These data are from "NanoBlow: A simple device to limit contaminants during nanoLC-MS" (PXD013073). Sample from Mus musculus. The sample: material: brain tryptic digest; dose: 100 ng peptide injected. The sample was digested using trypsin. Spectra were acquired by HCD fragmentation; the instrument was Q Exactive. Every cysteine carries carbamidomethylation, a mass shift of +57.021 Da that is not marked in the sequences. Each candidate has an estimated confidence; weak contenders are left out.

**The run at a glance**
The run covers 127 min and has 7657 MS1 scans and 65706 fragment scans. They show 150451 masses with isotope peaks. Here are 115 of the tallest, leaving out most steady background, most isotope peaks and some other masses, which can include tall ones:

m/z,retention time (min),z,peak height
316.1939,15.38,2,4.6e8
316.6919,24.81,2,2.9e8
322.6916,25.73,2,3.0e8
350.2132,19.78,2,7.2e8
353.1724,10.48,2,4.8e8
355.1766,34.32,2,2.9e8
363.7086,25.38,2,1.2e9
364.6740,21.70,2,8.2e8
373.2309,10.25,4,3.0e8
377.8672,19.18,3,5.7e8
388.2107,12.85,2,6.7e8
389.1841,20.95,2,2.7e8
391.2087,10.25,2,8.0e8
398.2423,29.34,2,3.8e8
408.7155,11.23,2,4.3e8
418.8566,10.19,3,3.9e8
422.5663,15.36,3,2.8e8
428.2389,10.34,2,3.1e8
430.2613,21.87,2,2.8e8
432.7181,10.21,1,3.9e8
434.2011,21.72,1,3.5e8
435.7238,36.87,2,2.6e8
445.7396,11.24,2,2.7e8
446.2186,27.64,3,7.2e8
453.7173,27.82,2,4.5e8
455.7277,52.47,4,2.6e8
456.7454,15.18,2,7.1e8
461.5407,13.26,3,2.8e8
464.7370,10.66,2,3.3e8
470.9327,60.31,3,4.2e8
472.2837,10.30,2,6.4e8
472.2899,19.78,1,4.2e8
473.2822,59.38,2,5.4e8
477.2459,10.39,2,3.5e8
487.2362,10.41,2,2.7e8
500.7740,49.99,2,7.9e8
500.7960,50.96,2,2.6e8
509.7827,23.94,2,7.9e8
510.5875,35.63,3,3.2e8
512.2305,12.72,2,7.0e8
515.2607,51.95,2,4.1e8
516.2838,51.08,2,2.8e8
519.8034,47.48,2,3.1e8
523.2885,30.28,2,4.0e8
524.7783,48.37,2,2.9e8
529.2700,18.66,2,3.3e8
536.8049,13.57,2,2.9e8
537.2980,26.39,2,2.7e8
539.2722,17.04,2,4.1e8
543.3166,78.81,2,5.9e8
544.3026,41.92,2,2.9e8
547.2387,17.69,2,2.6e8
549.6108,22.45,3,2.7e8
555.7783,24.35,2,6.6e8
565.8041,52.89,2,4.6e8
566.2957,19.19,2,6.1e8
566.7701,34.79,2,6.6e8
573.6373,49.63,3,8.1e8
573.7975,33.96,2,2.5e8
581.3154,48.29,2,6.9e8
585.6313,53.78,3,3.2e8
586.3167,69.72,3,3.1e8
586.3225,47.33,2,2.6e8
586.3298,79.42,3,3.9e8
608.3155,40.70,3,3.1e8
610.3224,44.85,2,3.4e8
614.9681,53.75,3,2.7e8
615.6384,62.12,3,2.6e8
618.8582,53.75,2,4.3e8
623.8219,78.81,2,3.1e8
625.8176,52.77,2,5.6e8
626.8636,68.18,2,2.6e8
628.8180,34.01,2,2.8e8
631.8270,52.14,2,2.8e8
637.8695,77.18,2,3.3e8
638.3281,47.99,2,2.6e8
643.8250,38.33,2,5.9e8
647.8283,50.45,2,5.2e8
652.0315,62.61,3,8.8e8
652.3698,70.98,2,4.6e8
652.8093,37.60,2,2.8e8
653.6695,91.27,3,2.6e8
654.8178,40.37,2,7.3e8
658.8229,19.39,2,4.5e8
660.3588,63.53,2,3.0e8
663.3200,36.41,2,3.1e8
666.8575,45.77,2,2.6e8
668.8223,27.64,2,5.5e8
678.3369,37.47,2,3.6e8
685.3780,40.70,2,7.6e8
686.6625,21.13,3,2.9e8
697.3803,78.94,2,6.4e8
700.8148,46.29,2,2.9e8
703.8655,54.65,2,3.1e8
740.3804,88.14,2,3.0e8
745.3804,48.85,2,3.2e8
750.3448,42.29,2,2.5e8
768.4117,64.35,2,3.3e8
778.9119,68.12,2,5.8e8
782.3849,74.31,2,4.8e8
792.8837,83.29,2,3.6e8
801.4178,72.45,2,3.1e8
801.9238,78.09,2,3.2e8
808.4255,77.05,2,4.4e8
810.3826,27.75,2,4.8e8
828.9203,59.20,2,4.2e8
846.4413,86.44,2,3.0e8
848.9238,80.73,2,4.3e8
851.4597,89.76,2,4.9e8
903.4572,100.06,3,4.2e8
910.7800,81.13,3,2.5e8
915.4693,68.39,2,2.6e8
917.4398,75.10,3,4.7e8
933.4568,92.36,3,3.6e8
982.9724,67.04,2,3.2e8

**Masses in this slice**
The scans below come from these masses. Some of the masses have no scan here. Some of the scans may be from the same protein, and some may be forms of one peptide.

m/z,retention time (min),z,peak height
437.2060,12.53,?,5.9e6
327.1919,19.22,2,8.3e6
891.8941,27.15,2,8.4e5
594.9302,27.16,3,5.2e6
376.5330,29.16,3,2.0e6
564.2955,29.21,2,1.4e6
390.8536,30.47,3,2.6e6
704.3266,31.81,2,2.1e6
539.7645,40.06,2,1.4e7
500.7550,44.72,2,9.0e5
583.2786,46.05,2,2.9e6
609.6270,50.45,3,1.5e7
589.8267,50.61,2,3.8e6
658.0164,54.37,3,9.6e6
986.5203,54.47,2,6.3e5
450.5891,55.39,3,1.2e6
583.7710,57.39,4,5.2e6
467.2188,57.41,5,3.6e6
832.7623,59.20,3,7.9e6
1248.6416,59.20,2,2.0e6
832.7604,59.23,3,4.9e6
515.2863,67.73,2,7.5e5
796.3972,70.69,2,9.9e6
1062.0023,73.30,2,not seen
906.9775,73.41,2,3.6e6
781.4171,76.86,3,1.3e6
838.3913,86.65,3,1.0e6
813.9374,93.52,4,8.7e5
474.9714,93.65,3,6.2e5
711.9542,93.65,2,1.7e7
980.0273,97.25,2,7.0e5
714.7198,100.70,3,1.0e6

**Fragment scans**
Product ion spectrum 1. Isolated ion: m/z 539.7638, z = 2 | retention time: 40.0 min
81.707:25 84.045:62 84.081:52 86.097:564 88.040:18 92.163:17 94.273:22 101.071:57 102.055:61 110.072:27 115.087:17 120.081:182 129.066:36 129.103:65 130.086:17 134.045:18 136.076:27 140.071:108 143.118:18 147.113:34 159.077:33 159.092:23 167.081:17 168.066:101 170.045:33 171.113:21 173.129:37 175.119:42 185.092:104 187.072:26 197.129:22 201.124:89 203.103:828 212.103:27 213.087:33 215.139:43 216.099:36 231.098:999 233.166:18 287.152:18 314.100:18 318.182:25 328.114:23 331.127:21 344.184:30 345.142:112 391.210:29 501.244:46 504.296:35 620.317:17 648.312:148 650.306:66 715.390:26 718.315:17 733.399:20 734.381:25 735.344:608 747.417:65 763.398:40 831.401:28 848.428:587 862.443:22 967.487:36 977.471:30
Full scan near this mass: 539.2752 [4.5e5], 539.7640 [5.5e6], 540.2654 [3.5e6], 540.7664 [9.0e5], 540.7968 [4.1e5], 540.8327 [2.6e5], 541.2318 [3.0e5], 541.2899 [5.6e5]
Proposed sequence: TELVEGESSK, likely, 80%
From: Uncharacterized protein (A630023P12Rik, Q8C9Q2), if the peptide is right
Assignments: 84.045 = Imm-E-H2O; 84.081 = Imm-K-NH3; 86.097 = Imm-L/I; 102.055 = Imm-E; 129.103 = y1-H2O+; 130.086 = y1-NH3+; 147.113 = y1+; 159.077 = EG-CO internal; 187.072 = EG internal; 203.103 = a2+; 213.087 = b2-H2O+; 231.098 = b2+; 344.184 = b3+; 718.315 = y7-NH3+; 735.344 = y7+; 831.401 = y8-NH3+; 848.428 = y8+; 977.471 = y9+

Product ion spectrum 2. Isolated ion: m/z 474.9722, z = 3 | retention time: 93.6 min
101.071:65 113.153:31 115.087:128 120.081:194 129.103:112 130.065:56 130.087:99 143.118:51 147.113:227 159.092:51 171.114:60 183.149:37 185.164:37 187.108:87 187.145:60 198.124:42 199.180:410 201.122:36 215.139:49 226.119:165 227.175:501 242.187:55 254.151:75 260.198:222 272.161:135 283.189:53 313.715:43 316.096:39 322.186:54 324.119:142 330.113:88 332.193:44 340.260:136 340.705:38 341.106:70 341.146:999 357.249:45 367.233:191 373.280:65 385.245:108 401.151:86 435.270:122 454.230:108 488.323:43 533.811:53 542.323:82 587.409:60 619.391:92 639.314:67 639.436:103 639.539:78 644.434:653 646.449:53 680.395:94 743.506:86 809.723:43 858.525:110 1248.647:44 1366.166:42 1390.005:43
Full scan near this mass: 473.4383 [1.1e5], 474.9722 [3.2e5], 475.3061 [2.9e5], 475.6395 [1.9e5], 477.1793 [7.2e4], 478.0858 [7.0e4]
Proposed sequence: IIIPQDVGLTILK, confident, 99%
From: Heat shock 70 kDa protein 12A (Hspa12a, Q8K0U4)
Assignments: 101.071 = Imm-Q; 129.103 = y1-H2O+; 130.087 = y1-NH3+; 143.118 = GL-CO internal; 147.113 = y1+; 171.114 = GL internal; 187.145 = y3++; 198.124 = PQ-CO internal; 199.180 = a2+; 215.139 = LT internal; 226.119 = PQ internal; 227.175 = b2+; 242.187 = y2-H2O+; 254.151 = GLT-H2O internal; 260.198 = y2+; 272.161 = GLT internal; 313.715 = y6-H2O++; 340.260 = b3+; 341.146 = PQD internal; 373.280 = y3+; 385.245 = GLTI internal; 454.230 = IPQD internal; 533.811 = y10-NH3++; 542.323 = y10++; 587.409 = y5+; 644.434 = y6+; 680.395 = b6+; 743.506 = y7+; 858.525 = y8+

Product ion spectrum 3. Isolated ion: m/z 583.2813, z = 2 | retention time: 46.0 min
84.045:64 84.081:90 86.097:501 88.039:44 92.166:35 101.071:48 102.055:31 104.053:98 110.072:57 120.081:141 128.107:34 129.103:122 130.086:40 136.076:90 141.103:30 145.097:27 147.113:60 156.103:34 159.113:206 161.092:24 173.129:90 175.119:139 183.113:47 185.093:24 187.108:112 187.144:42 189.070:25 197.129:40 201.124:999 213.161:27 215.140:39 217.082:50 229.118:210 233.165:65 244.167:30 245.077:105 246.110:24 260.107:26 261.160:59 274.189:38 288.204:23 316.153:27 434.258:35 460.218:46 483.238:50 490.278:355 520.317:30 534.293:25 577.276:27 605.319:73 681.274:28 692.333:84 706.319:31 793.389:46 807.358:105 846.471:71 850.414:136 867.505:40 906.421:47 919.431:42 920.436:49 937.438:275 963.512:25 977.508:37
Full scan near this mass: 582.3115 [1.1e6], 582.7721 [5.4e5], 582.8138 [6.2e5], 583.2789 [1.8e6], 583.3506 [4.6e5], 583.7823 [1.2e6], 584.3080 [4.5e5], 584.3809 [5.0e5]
Proposed sequence: DISGTSDPFAR, confident, 99%
From: RasGAP-activating-like protein 1 (Rasal1, Q9Z268)
Assignments: 86.097 = Imm-L/I; 88.039 = a1+; 120.081 = Imm-F; 175.119 = y1+; 201.124 = a2+; 229.118 = b2+; 246.110 = SGT internal; 316.153 = b3+; 460.218 = y9-H2O++; 490.278 = y4+; 692.333 = y6+; 793.389 = y7+; 850.414 = y8+; 919.431 = y9-H2O+; 920.436 = y9-H2O+ isotope; 937.438 = y9+

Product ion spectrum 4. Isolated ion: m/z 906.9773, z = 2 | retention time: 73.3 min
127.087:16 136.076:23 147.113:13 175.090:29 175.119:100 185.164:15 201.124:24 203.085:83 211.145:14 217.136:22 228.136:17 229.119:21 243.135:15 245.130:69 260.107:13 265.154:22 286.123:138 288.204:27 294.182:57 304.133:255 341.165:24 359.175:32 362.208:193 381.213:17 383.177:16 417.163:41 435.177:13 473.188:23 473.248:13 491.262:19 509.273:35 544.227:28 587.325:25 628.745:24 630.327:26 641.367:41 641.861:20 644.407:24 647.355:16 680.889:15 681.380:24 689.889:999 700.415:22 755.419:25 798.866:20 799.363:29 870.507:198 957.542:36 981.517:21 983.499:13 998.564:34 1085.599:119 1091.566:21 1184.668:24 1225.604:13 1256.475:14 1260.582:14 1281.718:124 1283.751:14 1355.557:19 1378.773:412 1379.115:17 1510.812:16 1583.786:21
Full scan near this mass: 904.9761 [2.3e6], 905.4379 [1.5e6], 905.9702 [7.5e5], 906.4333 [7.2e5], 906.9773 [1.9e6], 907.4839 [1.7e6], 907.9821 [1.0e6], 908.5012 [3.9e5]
Proposed sequence: AMTMPPVSQPEGSIVLR, confident, 99%
From: Spectrin beta chain (Sptbn2, Q68FG2)
Assignments: 175.090 = a2+; 175.119 = y1+; 201.124 = SI internal; 203.085 = b2+; 286.123 = b3-H2O+; 288.204 = y2+; 294.182 = PPV internal; 304.133 = b3+; 381.213 = PPVS internal; 417.163 = b4-H2O+; 435.177 = b4+; 509.273 = PPVSQ internal; 641.367 = y12++; 644.407 = y6+; 680.889 = y13-H2O++; 681.380 = y13-NH3++; 689.889 = y13++; 870.507 = y8+; 998.564 = y9+; 1085.599 = y10+; 1184.668 = y11+; 1281.718 = y12+; 1378.773 = y13+

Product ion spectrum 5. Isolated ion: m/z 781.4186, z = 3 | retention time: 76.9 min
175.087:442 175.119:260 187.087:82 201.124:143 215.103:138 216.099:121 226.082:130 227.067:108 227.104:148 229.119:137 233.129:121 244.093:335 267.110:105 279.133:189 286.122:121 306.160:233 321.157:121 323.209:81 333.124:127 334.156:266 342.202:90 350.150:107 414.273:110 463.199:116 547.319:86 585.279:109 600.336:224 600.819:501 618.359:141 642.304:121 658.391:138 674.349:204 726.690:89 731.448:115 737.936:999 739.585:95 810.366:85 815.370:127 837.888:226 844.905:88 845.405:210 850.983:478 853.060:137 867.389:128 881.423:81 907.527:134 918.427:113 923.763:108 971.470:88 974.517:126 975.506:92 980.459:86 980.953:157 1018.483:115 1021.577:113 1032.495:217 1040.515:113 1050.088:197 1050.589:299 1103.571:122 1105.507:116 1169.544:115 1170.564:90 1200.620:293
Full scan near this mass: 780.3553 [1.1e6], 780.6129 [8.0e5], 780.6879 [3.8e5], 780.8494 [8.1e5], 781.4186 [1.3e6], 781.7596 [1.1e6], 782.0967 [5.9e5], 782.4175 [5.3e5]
Proposed sequence: DQGPMLPEPPKN[+0.9840]QSPVVLGPIK, possible, 55% / DQGPMLPEPPKNQ[+0.9840]SPVVLGPIK, unlikely, 20%
The peaks do not settle the modification site.
From: Microtubule-associated protein 6 (Map6, Q7TSJ2), if the peptide is right
Assignments (best match): 216.099 = a2+; 226.082 = b2-H2O+; 227.067 = b2-NH3+; 244.093 = b2+; 286.122 = GPM internal; 323.209 = PPK internal; 414.273 = y4+; 737.936 = y14++; 850.983 = y16++; 907.527 = y17++; 1021.577 = y19++; 1050.088 = y20++; 1050.589 = y20++ isotope

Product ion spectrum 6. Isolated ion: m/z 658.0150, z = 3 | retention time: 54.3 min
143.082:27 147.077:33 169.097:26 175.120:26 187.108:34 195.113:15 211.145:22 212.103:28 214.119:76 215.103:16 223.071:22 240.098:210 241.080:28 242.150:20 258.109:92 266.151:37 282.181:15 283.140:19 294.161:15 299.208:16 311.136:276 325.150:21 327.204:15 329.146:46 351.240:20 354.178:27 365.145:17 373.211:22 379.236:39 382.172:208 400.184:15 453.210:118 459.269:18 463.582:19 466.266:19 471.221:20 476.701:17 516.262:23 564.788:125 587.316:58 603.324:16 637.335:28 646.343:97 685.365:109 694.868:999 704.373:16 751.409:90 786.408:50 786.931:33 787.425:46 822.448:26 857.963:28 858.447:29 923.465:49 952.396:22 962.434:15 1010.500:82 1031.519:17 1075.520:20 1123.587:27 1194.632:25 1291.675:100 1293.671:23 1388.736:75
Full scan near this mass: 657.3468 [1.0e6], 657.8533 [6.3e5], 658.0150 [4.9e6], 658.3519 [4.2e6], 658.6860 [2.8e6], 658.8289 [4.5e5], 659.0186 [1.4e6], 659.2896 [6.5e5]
Proposed sequence: EQAAALPPALSHTPEVQGR, confident, 99%
From: Spectrin beta chain (Sptbn2, Q68FG2)
Assignments: 143.082 = AA internal; 169.097 = PA internal; 175.120 = y1+; 195.113 = PP internal; 211.145 = LP internal; 214.119 = AAA internal; 240.098 = b2-H2O+; 241.080 = b2-NH3+; 258.109 = b2+; 266.151 = PPA internal; 282.181 = ALP internal; 311.136 = b3-H2O+; 327.204 = AAAL internal; 329.146 = b3+; 379.236 = ALPP internal; 382.172 = b4-H2O+; 400.184 = b4+; 453.210 = b5-H2O+; 459.269 = y4+; 466.266 = PPALS internal; 471.221 = b5+; 603.324 = PPALSH internal; 637.335 = y12-H2O++; 646.343 = y12++; 685.365 = y6+; 694.868 = y13++; 751.409 = y14++; 786.408 = y7+; 786.931 = y15++; 822.448 = y16++; 857.963 = y17++; 923.465 = y8+; 1010.500 = y9+; 1123.587 = y10+; 1194.632 = y11+; 1291.675 = y12+; 1388.736 = y13+

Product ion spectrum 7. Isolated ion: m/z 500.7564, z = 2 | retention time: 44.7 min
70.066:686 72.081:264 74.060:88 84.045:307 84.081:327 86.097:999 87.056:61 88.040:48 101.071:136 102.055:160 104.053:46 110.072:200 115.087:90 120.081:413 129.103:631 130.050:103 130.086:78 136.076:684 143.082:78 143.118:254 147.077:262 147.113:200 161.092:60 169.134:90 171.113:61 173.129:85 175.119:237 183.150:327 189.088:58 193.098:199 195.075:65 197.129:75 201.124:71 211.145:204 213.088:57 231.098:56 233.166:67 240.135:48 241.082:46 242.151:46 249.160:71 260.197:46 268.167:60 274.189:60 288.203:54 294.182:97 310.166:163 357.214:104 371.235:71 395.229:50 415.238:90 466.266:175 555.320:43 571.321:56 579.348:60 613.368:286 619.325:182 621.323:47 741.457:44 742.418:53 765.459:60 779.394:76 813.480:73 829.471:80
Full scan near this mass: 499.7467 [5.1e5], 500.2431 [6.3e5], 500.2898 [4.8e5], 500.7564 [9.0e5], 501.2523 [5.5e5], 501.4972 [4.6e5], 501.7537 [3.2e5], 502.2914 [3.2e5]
Proposed sequence: EEYIATFK, confident, 99%
From: Neurexin-1 (Nrxn1, Q9CS84)
Assignments: 74.060 = Imm-T; 84.045 = Imm-E-H2O; 84.081 = Imm-K-NH3; 86.097 = Imm-L/I; 102.055 = a1+; 120.081 = Imm-F; 129.103 = y1-H2O+; 130.086 = y1-NH3+; 136.076 = Imm-Y; 147.113 = y1+; 231.098 = a2+; 241.082 = b2-H2O+; 294.182 = y2+; 395.229 = y3+; 466.266 = y4+; 579.348 = y5+; 742.418 = y6+

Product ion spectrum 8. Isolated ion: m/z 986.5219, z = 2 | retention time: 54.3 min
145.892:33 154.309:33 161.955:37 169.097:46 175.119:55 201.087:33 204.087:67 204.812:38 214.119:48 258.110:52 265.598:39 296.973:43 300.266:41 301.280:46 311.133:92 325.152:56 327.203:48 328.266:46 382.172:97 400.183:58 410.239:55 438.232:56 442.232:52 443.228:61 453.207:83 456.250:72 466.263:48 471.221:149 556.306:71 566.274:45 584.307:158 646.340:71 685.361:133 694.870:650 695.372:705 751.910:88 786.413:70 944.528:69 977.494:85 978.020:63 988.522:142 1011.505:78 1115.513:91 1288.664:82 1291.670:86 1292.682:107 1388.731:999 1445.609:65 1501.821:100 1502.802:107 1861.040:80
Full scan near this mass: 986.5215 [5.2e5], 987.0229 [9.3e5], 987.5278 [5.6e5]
Same neutral mass as scan 6, in a different charge state and at about the same time. Recurring here: that scan's b5+, y1+, y6+, y7+, y12+, y12++, y13+ and y13++.
Proposed sequence: EQAAALPPALSHTPEVQGR, probable, 90%
From: Spectrin beta chain (Sptbn2, Q68FG2)
Assignments: 169.097 = PA internal; 175.119 = y1+; 214.119 = AAA internal; 258.110 = b2+; 311.133 = b3-H2O+; 327.203 = AAAL internal; 382.172 = b4-H2O+; 400.183 = b4+; 443.228 = a5+; 453.207 = b5-H2O+; 471.221 = b5+; 556.306 = a6+; 584.307 = b6+; 646.340 = y12++; 685.361 = y6+; 694.870 = y13++; 695.372 = y13++ isotope; 786.413 = y7+; 944.528 = b10-H2O+; 977.494 = precursor-H2O++; 978.020 = precursor-NH3++; 1291.670 = y12+; 1292.682 = y12+ isotope; 1388.731 = y13+; 1501.821 = y14+

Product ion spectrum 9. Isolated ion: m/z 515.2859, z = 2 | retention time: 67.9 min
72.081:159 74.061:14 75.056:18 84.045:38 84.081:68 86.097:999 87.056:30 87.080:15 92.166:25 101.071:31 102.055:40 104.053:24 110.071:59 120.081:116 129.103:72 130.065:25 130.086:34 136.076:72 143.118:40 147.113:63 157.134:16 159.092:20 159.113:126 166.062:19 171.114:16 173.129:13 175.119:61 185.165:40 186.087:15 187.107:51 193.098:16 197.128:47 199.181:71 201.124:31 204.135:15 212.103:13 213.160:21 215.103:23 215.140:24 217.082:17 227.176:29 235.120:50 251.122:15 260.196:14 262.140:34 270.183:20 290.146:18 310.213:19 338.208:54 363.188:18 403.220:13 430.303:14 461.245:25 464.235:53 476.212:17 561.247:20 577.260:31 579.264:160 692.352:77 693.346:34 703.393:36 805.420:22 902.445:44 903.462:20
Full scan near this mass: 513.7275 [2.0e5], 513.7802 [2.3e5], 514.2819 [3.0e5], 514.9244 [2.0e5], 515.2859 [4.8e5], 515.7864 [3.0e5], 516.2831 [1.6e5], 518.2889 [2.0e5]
Proposed sequence: [-17.0265]-QLLLDTTDK, probable, 90%
From: Spectrin beta chain (Sptbn2, Q68FG2)
Assignments: 74.061 = Imm-T; 84.045 = a1+; 84.081 = Imm-K-NH3; 86.097 = Imm-L/I; 101.071 = Imm-Q; 129.103 = y1-H2O+; 130.086 = y1-NH3+; 147.113 = y1+; 197.128 = a2+; 199.181 = LL-CO internal; 217.082 = DT internal; 227.176 = LL internal; 262.140 = y2+; 310.213 = a3+; 338.208 = b3+; 363.188 = y3+; 403.220 = y7++; 464.235 = y4+; 561.247 = y5-H2O+; 579.264 = y5+; 692.352 = y6+

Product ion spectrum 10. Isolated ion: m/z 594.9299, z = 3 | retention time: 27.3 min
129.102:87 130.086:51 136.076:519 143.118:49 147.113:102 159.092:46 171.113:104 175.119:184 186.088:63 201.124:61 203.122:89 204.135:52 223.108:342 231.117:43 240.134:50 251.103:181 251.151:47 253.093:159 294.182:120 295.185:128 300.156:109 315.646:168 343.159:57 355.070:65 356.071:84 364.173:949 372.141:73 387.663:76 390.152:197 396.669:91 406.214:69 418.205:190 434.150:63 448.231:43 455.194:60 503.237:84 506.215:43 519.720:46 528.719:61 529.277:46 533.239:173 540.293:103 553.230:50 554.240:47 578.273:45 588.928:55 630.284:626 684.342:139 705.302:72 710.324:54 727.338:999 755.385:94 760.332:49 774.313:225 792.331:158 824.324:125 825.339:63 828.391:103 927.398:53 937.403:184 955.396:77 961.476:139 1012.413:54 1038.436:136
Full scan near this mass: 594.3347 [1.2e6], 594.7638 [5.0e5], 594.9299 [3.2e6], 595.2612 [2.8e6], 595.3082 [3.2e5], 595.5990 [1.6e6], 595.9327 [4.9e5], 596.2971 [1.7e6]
Proposed sequence: DHHLSDSYTPPDQDR, confident, 99%
From: Hyaluronan and proteoglycan link protein 1 (Hapln1, Q9QUP5)
Assignments: 136.076 = Imm-Y; 175.119 = y1+; 201.124 = LS internal; 223.108 = SY-CO internal; 251.103 = SY internal; 251.151 = HL internal; 253.093 = b2+; 315.646 = y5++; 364.173 = y6++; 372.141 = b3-H2O+; 387.663 = b7-H2O++; 390.152 = b3+; 396.669 = b7++; 418.205 = y3+; 503.237 = b4+; 519.720 = b9-H2O++; 528.719 = b9++; 553.230 = PPDQD internal; 588.928 = precursor-H2O+++; 630.284 = y5+; 705.302 = b6+; 727.338 = y6+; 774.313 = b7-H2O+; 792.331 = b7+; 828.391 = y7+; 927.398 = a8+; 955.396 = b8+; 1038.436 = b9-H2O+

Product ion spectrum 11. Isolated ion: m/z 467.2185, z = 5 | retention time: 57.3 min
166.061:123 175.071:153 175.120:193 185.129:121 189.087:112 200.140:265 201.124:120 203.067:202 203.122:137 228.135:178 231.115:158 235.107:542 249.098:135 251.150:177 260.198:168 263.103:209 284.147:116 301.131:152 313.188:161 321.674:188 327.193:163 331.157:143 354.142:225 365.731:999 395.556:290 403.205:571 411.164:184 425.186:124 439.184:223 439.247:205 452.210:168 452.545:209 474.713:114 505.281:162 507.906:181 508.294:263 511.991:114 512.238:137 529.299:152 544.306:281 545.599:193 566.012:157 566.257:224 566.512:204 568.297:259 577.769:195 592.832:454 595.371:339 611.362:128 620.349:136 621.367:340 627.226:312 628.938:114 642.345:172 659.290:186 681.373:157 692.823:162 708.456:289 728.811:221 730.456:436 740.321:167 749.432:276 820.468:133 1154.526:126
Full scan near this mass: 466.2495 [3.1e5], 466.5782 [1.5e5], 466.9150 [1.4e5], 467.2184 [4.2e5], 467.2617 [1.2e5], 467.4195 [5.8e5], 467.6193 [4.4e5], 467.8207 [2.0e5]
Proposed sequence: ASEHASDIHMVSFDYHQMVK, probable, 90%
From: Synaptojanin-1 (Synj1, Q8CHC4)
Assignments: 321.674 = y5++; 403.205 = y6++; 452.210 = y7-NH3++; 474.713 = b9++; 505.281 = y4+; 507.906 = y12+++; 545.599 = y13+++; 577.769 = y9++; 642.345 = y5+; 692.823 = y11++; 1154.526 = y9+

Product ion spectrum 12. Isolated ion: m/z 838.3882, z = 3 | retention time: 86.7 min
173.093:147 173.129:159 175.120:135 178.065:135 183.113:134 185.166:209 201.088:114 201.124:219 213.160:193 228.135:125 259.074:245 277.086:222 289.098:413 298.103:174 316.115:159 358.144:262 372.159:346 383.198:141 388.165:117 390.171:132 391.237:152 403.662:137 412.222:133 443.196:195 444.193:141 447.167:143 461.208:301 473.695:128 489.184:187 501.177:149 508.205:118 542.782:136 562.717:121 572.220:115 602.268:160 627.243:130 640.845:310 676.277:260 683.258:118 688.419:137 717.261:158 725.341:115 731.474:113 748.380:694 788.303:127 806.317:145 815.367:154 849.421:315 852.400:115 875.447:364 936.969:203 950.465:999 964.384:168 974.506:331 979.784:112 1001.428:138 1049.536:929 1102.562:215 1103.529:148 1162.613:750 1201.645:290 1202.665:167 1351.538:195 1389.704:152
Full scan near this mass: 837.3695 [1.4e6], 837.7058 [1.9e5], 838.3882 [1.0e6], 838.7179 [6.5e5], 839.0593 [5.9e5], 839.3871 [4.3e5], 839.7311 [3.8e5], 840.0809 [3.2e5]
Proposed sequence: EM[+15.9949]LAGCGAGTCQVIVTTPMEMLK, confident, 99%
From: Mitochondrial glutamate carrier 1 (Slc25a22, Q9D6M3)
Assignments: 173.129 = VT-CO internal; 183.113 = VT-H2O internal; 185.166 = VI-CO internal; 201.124 = VT internal; 213.160 = VI internal; 228.135 = QV internal; 259.074 = b2-H2O+; 277.086 = b2+; 289.098 = CQ internal; 358.144 = PME internal; 372.159 = b3-H2O+; 388.165 = CQV internal; 390.171 = b3+; 391.237 = y3+; 443.196 = b4-H2O+; 447.167 = GTCQ internal; 461.208 = b4+; 489.184 = PMEM internal; 602.268 = PMEML internal; 717.261 = b7-H2O+; 748.380 = y6+; 788.303 = b8-H2O+; 806.317 = b8+; 849.421 = y7+; 950.465 = y8+; 964.384 = b10+; 1049.536 = y9+; 1162.613 = y10+; 1351.538 = b13+

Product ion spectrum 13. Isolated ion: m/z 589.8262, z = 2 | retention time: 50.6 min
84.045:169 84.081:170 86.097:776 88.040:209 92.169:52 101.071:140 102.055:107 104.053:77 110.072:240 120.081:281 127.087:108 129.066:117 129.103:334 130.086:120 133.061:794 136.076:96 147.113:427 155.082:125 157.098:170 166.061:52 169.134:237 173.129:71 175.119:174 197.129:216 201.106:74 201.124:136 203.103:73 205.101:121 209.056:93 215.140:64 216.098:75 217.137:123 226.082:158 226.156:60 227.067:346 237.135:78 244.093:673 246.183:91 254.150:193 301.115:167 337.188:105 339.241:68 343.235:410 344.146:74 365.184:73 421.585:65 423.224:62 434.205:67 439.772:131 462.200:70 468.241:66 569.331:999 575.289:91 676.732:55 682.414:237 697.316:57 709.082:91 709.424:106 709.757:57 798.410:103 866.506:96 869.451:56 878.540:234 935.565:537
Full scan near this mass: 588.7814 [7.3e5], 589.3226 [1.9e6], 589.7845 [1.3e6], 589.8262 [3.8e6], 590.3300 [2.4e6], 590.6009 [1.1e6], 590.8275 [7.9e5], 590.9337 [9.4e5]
Proposed sequence: N[+0.9840]QGPVIPEPVK, likely, 80% / NQ[+0.9840]GPVIPEPVK, unlikely, 20%
The peaks do not settle the modification site.
From: Microtubule-associated protein 6 (Map6, Q7TSJ2)
Assignments (best match): 84.045 = Imm-E-H2O; 84.081 = Imm-K-NH3; 86.097 = Imm-L/I; 88.040 = a1+; 101.071 = Imm-Q; 102.055 = Imm-E; 127.087 = GP-CO internal; 129.103 = y1-H2O+; 130.086 = y1-NH3+; 147.113 = y1+; 155.082 = GP internal; 169.134 = PV-CO internal; 197.129 = PV internal; 216.098 = a2+; 226.082 = b2-H2O+; 227.067 = b2-NH3+; 244.093 = b2+; 246.183 = y2+; 254.150 = GPV internal; 301.115 = b3+; 343.235 = y3+; 423.224 = PEPV internal; 439.772 = y8++; 569.331 = y5+; 682.414 = y6+; 878.540 = y8+; 935.565 = y9+

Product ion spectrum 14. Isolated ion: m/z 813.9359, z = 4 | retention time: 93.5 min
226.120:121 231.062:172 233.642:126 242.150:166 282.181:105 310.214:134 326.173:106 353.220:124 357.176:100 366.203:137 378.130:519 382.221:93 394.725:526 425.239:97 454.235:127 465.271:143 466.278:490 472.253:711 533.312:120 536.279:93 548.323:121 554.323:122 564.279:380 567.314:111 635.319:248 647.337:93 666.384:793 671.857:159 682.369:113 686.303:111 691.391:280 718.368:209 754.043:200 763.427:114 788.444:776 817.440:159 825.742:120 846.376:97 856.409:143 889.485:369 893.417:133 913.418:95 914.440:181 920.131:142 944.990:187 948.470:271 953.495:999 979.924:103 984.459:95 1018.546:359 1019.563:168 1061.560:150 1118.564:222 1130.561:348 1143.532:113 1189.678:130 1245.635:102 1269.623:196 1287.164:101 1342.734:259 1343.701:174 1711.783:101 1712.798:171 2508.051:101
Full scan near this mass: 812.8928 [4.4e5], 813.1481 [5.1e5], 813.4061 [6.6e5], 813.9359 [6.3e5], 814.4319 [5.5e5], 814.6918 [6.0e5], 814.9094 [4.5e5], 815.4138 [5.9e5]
Proposed sequence: LQDPLVPIAAPTMPPSGPQPNLETPPQPPPR, probable, 90%
From: Synaptojanin-1 (Synj1, Q8CHC4)
Assignments: 226.120 = PQ internal; 233.642 = y4++; 242.150 = b2+; 282.181 = PIA internal; 310.214 = PLV internal; 326.173 = DPL internal; 353.220 = PIAA internal; 357.176 = b3+; 394.725 = y7++; 425.239 = DPLV internal; 454.235 = b4+; 466.278 = y4+; 564.279 = PPSGPQ internal; 567.314 = b5+; 666.384 = b6+; 671.857 = y12++; 691.391 = y6+; 763.427 = b7+; 788.444 = y7+; 889.485 = y8+; 944.990 = y18-NH3++; 953.495 = y18++; 1018.546 = y9+; 1343.701 = y26++

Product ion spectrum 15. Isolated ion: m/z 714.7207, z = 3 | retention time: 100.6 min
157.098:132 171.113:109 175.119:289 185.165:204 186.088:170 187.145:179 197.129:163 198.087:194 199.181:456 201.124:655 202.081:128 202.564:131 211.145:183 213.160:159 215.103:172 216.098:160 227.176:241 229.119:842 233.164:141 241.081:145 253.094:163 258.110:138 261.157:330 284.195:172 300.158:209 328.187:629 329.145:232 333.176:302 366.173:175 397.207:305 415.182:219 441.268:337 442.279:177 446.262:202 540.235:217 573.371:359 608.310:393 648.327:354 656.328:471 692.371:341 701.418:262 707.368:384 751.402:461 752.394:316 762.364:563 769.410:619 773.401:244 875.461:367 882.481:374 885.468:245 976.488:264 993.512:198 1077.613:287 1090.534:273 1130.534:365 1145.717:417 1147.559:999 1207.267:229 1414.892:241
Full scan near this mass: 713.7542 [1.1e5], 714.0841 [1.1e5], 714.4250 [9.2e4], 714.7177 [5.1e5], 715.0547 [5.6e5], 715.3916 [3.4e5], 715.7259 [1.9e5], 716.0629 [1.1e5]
Proposed sequence: QEAIDVLLLGNTLNSDLADK, confident, 99%
From: Synaptojanin-1 (Synj1, Q8CHC4)
Assignments: 241.081 = b2-NH3+; 258.110 = b2+; 284.195 = LLG internal; 300.158 = AID internal; 328.187 = IDV internal; 329.145 = b3+; 333.176 = y3+; 415.182 = DLAD internal; 441.268 = IDVL internal; 446.262 = y4+; 540.235 = b5-NH3+; 648.327 = y6+; 656.328 = b6+; 751.402 = b7-H2O+; 752.394 = b7-NH3+; 762.364 = y7+; 769.410 = b7+; 875.461 = y8+; 882.481 = b8+; 976.488 = y9+; 1090.534 = y10+; 1130.534 = y11-NH3+; 1147.559 = y11+

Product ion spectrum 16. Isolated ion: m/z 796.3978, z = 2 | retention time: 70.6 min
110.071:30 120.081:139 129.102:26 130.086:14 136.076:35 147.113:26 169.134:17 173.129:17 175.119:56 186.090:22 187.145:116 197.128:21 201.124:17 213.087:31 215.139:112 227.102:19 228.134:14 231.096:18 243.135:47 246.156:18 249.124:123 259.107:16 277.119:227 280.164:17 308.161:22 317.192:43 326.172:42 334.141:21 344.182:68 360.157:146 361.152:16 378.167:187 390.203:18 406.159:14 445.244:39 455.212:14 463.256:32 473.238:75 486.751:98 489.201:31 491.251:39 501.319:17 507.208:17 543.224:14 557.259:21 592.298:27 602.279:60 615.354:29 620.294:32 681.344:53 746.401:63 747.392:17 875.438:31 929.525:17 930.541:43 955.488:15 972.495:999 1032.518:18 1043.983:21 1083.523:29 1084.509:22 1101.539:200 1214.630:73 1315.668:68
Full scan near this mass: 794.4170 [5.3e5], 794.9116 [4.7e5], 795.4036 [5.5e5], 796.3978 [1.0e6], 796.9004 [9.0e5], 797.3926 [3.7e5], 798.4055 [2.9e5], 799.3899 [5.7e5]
Proposed sequence: FETLEPEMNALAAR, confident, 99%
From: Spectrin beta chain (Sptbn2, Q68FG2)
Assignments: 120.081 = Imm-F; 175.119 = y1+; 187.145 = TL-CO internal; 197.128 = TL-H2O internal; 213.087 = ET-H2O internal; 215.139 = TL internal; 227.102 = EP internal; 231.096 = ET internal; 243.135 = LE internal; 246.156 = y2+; 249.124 = a2+; 259.107 = b2-H2O+; 277.119 = b2+; 317.192 = y3+; 326.172 = ETL-H2O internal; 344.182 = ETL internal; 360.157 = b3-H2O+; 378.167 = b3+; 463.256 = a4+; 473.238 = b4-H2O+; 486.751 = y9++; 491.251 = b4+; 501.319 = y5+; 543.224 = PEMNA internal; 592.298 = a5+; 602.279 = b5-H2O+; 615.354 = y6+; 620.294 = b5+; 746.401 = y7+; 875.438 = y8+; 972.495 = y9+; 1083.523 = y10-H2O+; 1084.509 = y10-NH3+; 1101.539 = y10+; 1214.630 = y11+; 1315.668 = y12+

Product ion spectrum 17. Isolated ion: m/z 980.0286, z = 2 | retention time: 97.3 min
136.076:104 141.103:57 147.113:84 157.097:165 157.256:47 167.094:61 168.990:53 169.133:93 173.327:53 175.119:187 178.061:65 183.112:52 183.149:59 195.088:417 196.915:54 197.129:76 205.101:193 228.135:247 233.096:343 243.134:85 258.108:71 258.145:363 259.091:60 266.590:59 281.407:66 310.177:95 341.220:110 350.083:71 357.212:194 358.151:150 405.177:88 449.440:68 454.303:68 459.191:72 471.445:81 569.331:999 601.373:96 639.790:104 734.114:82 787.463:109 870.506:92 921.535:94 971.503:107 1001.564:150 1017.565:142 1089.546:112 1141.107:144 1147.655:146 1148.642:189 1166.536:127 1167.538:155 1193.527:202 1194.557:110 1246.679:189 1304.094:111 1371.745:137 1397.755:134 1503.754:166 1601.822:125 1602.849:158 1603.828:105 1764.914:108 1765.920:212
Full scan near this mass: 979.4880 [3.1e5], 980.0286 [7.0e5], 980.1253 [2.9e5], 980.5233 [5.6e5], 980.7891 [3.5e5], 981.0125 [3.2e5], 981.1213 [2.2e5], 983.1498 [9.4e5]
Proposed sequence: SGLVVEEDLFSTLPPEVK, probable, 90%
From: Volume-regulated anion channel subunit LRRC8A (Lrrc8a, Q80WG5)
Assignments: 147.113 = y1+; 258.145 = b3+; 357.212 = b4+; 569.331 = y5+; 870.506 = y8+; 971.503 = precursor-NH3++; 1017.565 = y9+; 1089.546 = b10+; 1503.754 = y13+; 1602.849 = y14+

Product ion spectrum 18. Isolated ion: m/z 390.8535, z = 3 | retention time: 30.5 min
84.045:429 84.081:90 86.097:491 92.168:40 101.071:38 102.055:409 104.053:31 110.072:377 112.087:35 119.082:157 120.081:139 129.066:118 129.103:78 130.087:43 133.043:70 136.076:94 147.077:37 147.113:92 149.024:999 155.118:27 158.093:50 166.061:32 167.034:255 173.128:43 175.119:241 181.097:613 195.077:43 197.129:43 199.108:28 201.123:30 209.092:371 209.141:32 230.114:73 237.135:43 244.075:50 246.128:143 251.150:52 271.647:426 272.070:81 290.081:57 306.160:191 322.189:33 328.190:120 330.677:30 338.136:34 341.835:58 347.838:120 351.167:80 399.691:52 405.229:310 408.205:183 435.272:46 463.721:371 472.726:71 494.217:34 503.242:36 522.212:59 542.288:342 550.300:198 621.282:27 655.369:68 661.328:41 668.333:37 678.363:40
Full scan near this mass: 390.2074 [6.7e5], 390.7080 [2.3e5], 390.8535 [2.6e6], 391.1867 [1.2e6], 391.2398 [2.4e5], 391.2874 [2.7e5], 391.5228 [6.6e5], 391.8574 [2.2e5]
Proposed sequence: EPECIHVMR, confident, 99%
From: Heat shock 70 kDa protein 12A (Hspa12a, Q8K0U4)
Assignments: 84.045 = Imm-E-H2O; 86.097 = Imm-L/I; 102.055 = a1+; 104.053 = Imm-M; 110.072 = Imm-H; 112.087 = Imm-R-NH3; 133.043 = Imm-C(cam); 158.093 = y1-NH3+; 175.119 = y1+; 199.108 = a2+; 209.092 = b2-H2O+; 209.141 = HV-CO internal; 237.135 = HV internal; 251.150 = IH internal; 271.647 = y4++; 272.070 = EC-H2O internal; 290.081 = EC internal; 306.160 = y2+; 328.190 = y5++; 338.136 = b3-H2O+; 347.838 = y8+++; 399.691 = y6-NH3++; 405.229 = y3+; 408.205 = y6++; 463.721 = y7-H2O++; 472.726 = y7++; 542.288 = y4+; 655.369 = y5+

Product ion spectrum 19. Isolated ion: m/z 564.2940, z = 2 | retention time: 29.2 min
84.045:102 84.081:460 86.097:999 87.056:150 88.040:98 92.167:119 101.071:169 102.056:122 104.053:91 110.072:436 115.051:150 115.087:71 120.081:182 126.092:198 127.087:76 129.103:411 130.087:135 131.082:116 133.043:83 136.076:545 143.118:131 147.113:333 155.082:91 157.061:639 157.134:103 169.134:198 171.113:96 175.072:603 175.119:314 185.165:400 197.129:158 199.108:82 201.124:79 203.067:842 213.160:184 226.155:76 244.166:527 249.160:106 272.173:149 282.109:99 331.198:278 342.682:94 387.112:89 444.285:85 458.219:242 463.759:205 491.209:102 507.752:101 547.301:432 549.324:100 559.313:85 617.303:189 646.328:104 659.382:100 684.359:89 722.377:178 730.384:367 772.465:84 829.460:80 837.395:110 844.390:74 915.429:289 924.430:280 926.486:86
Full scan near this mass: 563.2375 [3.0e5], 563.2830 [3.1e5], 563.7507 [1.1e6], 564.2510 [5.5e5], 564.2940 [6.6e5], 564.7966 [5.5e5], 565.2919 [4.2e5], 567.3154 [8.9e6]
Proposed sequence: LVACHPGAFR, confident, 99%
From: RasGAP-activating-like protein 1 (Rasal1, Q9Z268)
Assignments: 86.097 = Imm-L/I; 110.072 = Imm-H; 120.081 = Imm-F; 133.043 = Imm-C(cam); 175.119 = y1+; 185.165 = a2+; 213.160 = b2+; 342.682 = y6++; 458.219 = y8++; 507.752 = y9++; 547.301 = y5+; 684.359 = y6+; 844.390 = y7+; 915.429 = y8+
Likely co-fragmented peptide: SDSDYDLSPK [z=2] - 147.113 = y1+; 203.067 = b2+; 244.166 = y2+; 331.198 = y3+; 444.285 = y4+; 559.313 = y5+; 722.377 = y6+; 837.395 = y7+; 924.430 = y8+

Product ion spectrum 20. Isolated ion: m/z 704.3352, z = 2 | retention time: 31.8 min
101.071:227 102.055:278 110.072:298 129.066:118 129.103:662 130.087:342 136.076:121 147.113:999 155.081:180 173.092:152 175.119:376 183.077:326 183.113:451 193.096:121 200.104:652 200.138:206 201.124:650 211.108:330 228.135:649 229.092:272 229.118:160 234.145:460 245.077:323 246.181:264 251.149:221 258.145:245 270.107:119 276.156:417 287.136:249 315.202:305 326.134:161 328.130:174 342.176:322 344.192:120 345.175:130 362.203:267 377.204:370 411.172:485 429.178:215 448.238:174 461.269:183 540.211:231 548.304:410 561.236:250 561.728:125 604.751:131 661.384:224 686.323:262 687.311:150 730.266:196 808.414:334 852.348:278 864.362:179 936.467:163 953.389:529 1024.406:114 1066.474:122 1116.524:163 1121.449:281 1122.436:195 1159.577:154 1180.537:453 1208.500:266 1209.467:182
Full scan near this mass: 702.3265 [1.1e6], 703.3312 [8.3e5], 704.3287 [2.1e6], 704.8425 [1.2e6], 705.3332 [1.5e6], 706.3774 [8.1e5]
Proposed sequence: LNNLTCDESDVK, probable, 90%
From: Elongator complex protein 4 (Elp4, Q9ER73)
Assignments: 102.055 = Imm-E; 129.103 = y1-H2O+; 130.087 = y1-NH3+; 147.113 = y1+; 200.138 = a2+; 211.108 = b2-NH3+; 228.135 = b2+; 246.181 = y2+; 342.176 = b3+; 448.238 = y4+; 852.348 = y7+; 953.389 = y8+; 1066.474 = y9+

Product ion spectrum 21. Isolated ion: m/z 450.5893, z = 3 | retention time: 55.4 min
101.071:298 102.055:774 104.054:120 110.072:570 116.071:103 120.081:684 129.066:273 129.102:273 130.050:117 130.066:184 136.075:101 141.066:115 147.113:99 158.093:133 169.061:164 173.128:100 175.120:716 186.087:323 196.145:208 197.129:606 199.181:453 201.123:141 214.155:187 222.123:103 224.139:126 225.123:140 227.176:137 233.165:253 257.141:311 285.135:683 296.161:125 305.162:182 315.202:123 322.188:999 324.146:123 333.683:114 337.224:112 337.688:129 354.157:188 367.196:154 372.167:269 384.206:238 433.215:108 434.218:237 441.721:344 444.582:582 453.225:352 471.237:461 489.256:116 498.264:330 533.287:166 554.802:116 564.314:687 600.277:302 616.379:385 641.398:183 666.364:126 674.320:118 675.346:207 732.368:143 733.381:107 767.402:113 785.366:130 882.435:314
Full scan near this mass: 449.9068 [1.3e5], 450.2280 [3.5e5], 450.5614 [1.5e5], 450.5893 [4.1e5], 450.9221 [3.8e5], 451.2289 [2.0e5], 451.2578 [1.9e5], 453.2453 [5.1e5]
Proposed sequence: QLLLDTTDKFR, confident, 99%
From: Spectrin beta chain (Sptbn2, Q68FG2)
Assignments: 101.071 = a1+; 120.081 = Imm-F; 158.093 = y1-NH3+; 175.120 = y1+; 214.155 = a2+; 224.139 = b2-H2O+; 225.123 = b2-NH3+; 305.162 = y2-NH3+; 322.188 = y2+; 333.683 = y5++; 337.224 = b3-H2O+; 384.206 = y6++; 441.721 = y7++; 444.582 = precursor-H2O+++; 489.256 = y8-H2O++; 498.264 = y8++; 554.802 = y9++; 666.364 = y5+; 767.402 = y6+; 882.435 = y7+

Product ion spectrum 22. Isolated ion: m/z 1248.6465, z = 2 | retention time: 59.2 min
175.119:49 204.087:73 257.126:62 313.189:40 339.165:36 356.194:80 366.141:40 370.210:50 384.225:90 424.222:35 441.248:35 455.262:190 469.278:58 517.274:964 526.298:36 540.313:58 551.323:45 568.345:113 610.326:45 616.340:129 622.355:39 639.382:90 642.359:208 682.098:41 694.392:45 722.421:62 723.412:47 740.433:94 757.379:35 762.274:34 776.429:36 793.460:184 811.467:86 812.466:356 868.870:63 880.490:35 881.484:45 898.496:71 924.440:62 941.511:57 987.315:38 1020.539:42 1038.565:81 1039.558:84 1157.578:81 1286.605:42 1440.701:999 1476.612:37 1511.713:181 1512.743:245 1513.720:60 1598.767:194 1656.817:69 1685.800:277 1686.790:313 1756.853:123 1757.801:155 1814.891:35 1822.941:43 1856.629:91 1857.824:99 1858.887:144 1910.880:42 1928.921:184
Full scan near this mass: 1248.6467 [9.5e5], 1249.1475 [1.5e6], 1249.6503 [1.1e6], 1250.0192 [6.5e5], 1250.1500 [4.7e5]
Proposed sequence: VVNAAIATASSAPGESEEPVVPSASR, confident, 99%
From: Spectrin beta chain (Sptbn2, Q68FG2)
Assignments: 175.119 = y1+; 257.126 = NAA internal; 313.189 = b3+; 356.194 = VNAA internal; 370.210 = NAAI internal; 384.225 = b4+; 455.262 = b5+; 517.274 = y5+; 551.323 = b6-NH3+; 568.345 = b6+; 616.340 = y6+; 622.355 = b7-NH3+; 639.382 = b7+; 722.421 = b8-H2O+; 723.412 = b8-NH3+; 740.433 = b8+; 793.460 = b9-H2O+; 811.467 = b9+; 812.466 = y8+; 880.490 = b10-H2O+; 881.484 = b10-NH3+; 898.496 = b10+; 941.511 = y9+; 1038.565 = b12-H2O+; 1039.558 = b12-NH3+; 1157.578 = y11+; 1440.701 = y14+; 1598.767 = y16+; 1685.800 = y17+; 1686.790 = y17+ isotope; 1756.853 = y18+; 1928.921 = y20+

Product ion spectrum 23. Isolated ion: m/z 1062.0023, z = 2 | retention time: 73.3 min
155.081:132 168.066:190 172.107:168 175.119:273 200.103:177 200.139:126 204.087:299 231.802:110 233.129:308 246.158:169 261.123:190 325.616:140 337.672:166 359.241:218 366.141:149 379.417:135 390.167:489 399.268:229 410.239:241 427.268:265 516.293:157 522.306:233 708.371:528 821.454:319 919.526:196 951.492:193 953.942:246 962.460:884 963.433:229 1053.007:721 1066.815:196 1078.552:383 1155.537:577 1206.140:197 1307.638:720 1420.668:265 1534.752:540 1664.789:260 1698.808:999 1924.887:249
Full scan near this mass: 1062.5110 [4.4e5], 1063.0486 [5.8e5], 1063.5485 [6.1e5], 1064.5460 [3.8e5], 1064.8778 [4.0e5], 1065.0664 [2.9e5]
Proposed sequence: QAPYENLNDQELGEYLAR, confident, 99%
From: Secretogranin-2 (Scg2, Q03517)
Assignments: 172.107 = a2+; 175.119 = y1+; 200.103 = b2+; 233.129 = PY-CO internal; 246.158 = y2+; 261.123 = PY internal; 359.241 = y3+; 390.167 = PYE internal; 522.306 = y4+; 708.371 = y6+; 821.454 = y7+; 953.942 = y16-NH3++; 962.460 = y16++; 1053.007 = precursor-H2O++; 1078.552 = y9+; 1307.638 = y11+; 1534.752 = y13+

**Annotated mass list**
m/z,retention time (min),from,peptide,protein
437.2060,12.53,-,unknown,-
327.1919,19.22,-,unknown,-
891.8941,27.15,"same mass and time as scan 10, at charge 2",DHHLSDSYTPPDQDR,Hapln1
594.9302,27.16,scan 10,DHHLSDSYTPPDQDR,Hapln1
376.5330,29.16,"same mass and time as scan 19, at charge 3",LVACHPGAFR,Rasal1
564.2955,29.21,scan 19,LVACHPGAFR,Rasal1
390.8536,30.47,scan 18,EPECIHVMR,Hspa12a
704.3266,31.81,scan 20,LNNLTCDESDVK,Elp4
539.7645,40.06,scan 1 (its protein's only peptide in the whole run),TELVEGESSK (uncertain),"Uncharacterized protein (Q8C9Q2), if the peptide is right (rests on one peptide)"
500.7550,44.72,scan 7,EEYIATFK,Nrxn1
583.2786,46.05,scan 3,DISGTSDPFAR,Rasal1
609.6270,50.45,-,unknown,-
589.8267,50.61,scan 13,N[+0.9840]QGPVIPEPVK (site uncertain),Map6
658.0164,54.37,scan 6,EQAAALPPALSHTPEVQGR,Sptbn2
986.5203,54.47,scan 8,EQAAALPPALSHTPEVQGR,Sptbn2
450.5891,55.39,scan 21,QLLLDTTDKFR,Sptbn2
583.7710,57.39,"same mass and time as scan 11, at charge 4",ASEHASDIHMVSFDYHQMVK,Synj1
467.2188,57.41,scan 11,ASEHASDIHMVSFDYHQMVK,Synj1
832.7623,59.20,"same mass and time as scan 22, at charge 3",VVNAAIATASSAPGESEEPVVPSASR,Sptbn2
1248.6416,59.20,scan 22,VVNAAIATASSAPGESEEPVVPSASR,Sptbn2
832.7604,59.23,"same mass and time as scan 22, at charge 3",VVNAAIATASSAPGESEEPVVPSASR,Sptbn2
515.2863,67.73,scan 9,[-17.0265]-QLLLDTTDK,Sptbn2
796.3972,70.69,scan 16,FETLEPEMNALAAR,Sptbn2
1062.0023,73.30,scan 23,QAPYENLNDQELGEYLAR,Scg2
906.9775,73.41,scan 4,AMTMPPVSQPEGSIVLR,Sptbn2
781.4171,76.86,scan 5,DQGPMLPEPPKN[+0.9840]QSPVVLGPIK (uncertain),"Map6, if the peptide is right"
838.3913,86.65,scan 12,EM[+15.9949]LAGCGAGTCQVIVTTPMEMLK,Slc25a22
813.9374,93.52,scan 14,LQDPLVPIAAPTMPPSGPQPNLETPPQPPPR,Synj1
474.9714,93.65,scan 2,IIIPQDVGLTILK,Hspa12a
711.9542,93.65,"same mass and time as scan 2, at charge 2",IIIPQDVGLTILK,Hspa12a
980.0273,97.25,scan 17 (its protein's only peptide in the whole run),SGLVVEEDLFSTLPPEVK,Lrrc8a (rests on one peptide)
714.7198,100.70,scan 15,QEAIDVLLLGNTLNSDLADK,Synj1

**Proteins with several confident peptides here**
- Scans 2 and 18: 2 peptides of Heat shock 70 kDa protein 12A (Hspa12a, Q8K0U4). These scans cover residues 77-85 and 504-516 of its 675 residues.
- Scans 3 and 19: 2 peptides of RasGAP-activating-like protein 1 (Rasal1, Q9Z268). These scans cover residues 149-159 and 678-687 of its 799 residues.
- Scans 4, 6, 8, 9, 16, 21 and 22: 6 peptides of Spectrin beta chain (Sptbn2, Q68FG2). These scans cover residues 808-826, 894-907, 1901-1911, 2322-2347 and 2352-2368 of its 2388 residues.
- Scans 11, 14 and 15: 3 peptides of Synaptojanin-1 (Synj1, Q8CHC4). These scans cover residues 321-340, 473-492 and 1257-1287 of its 1574 residues.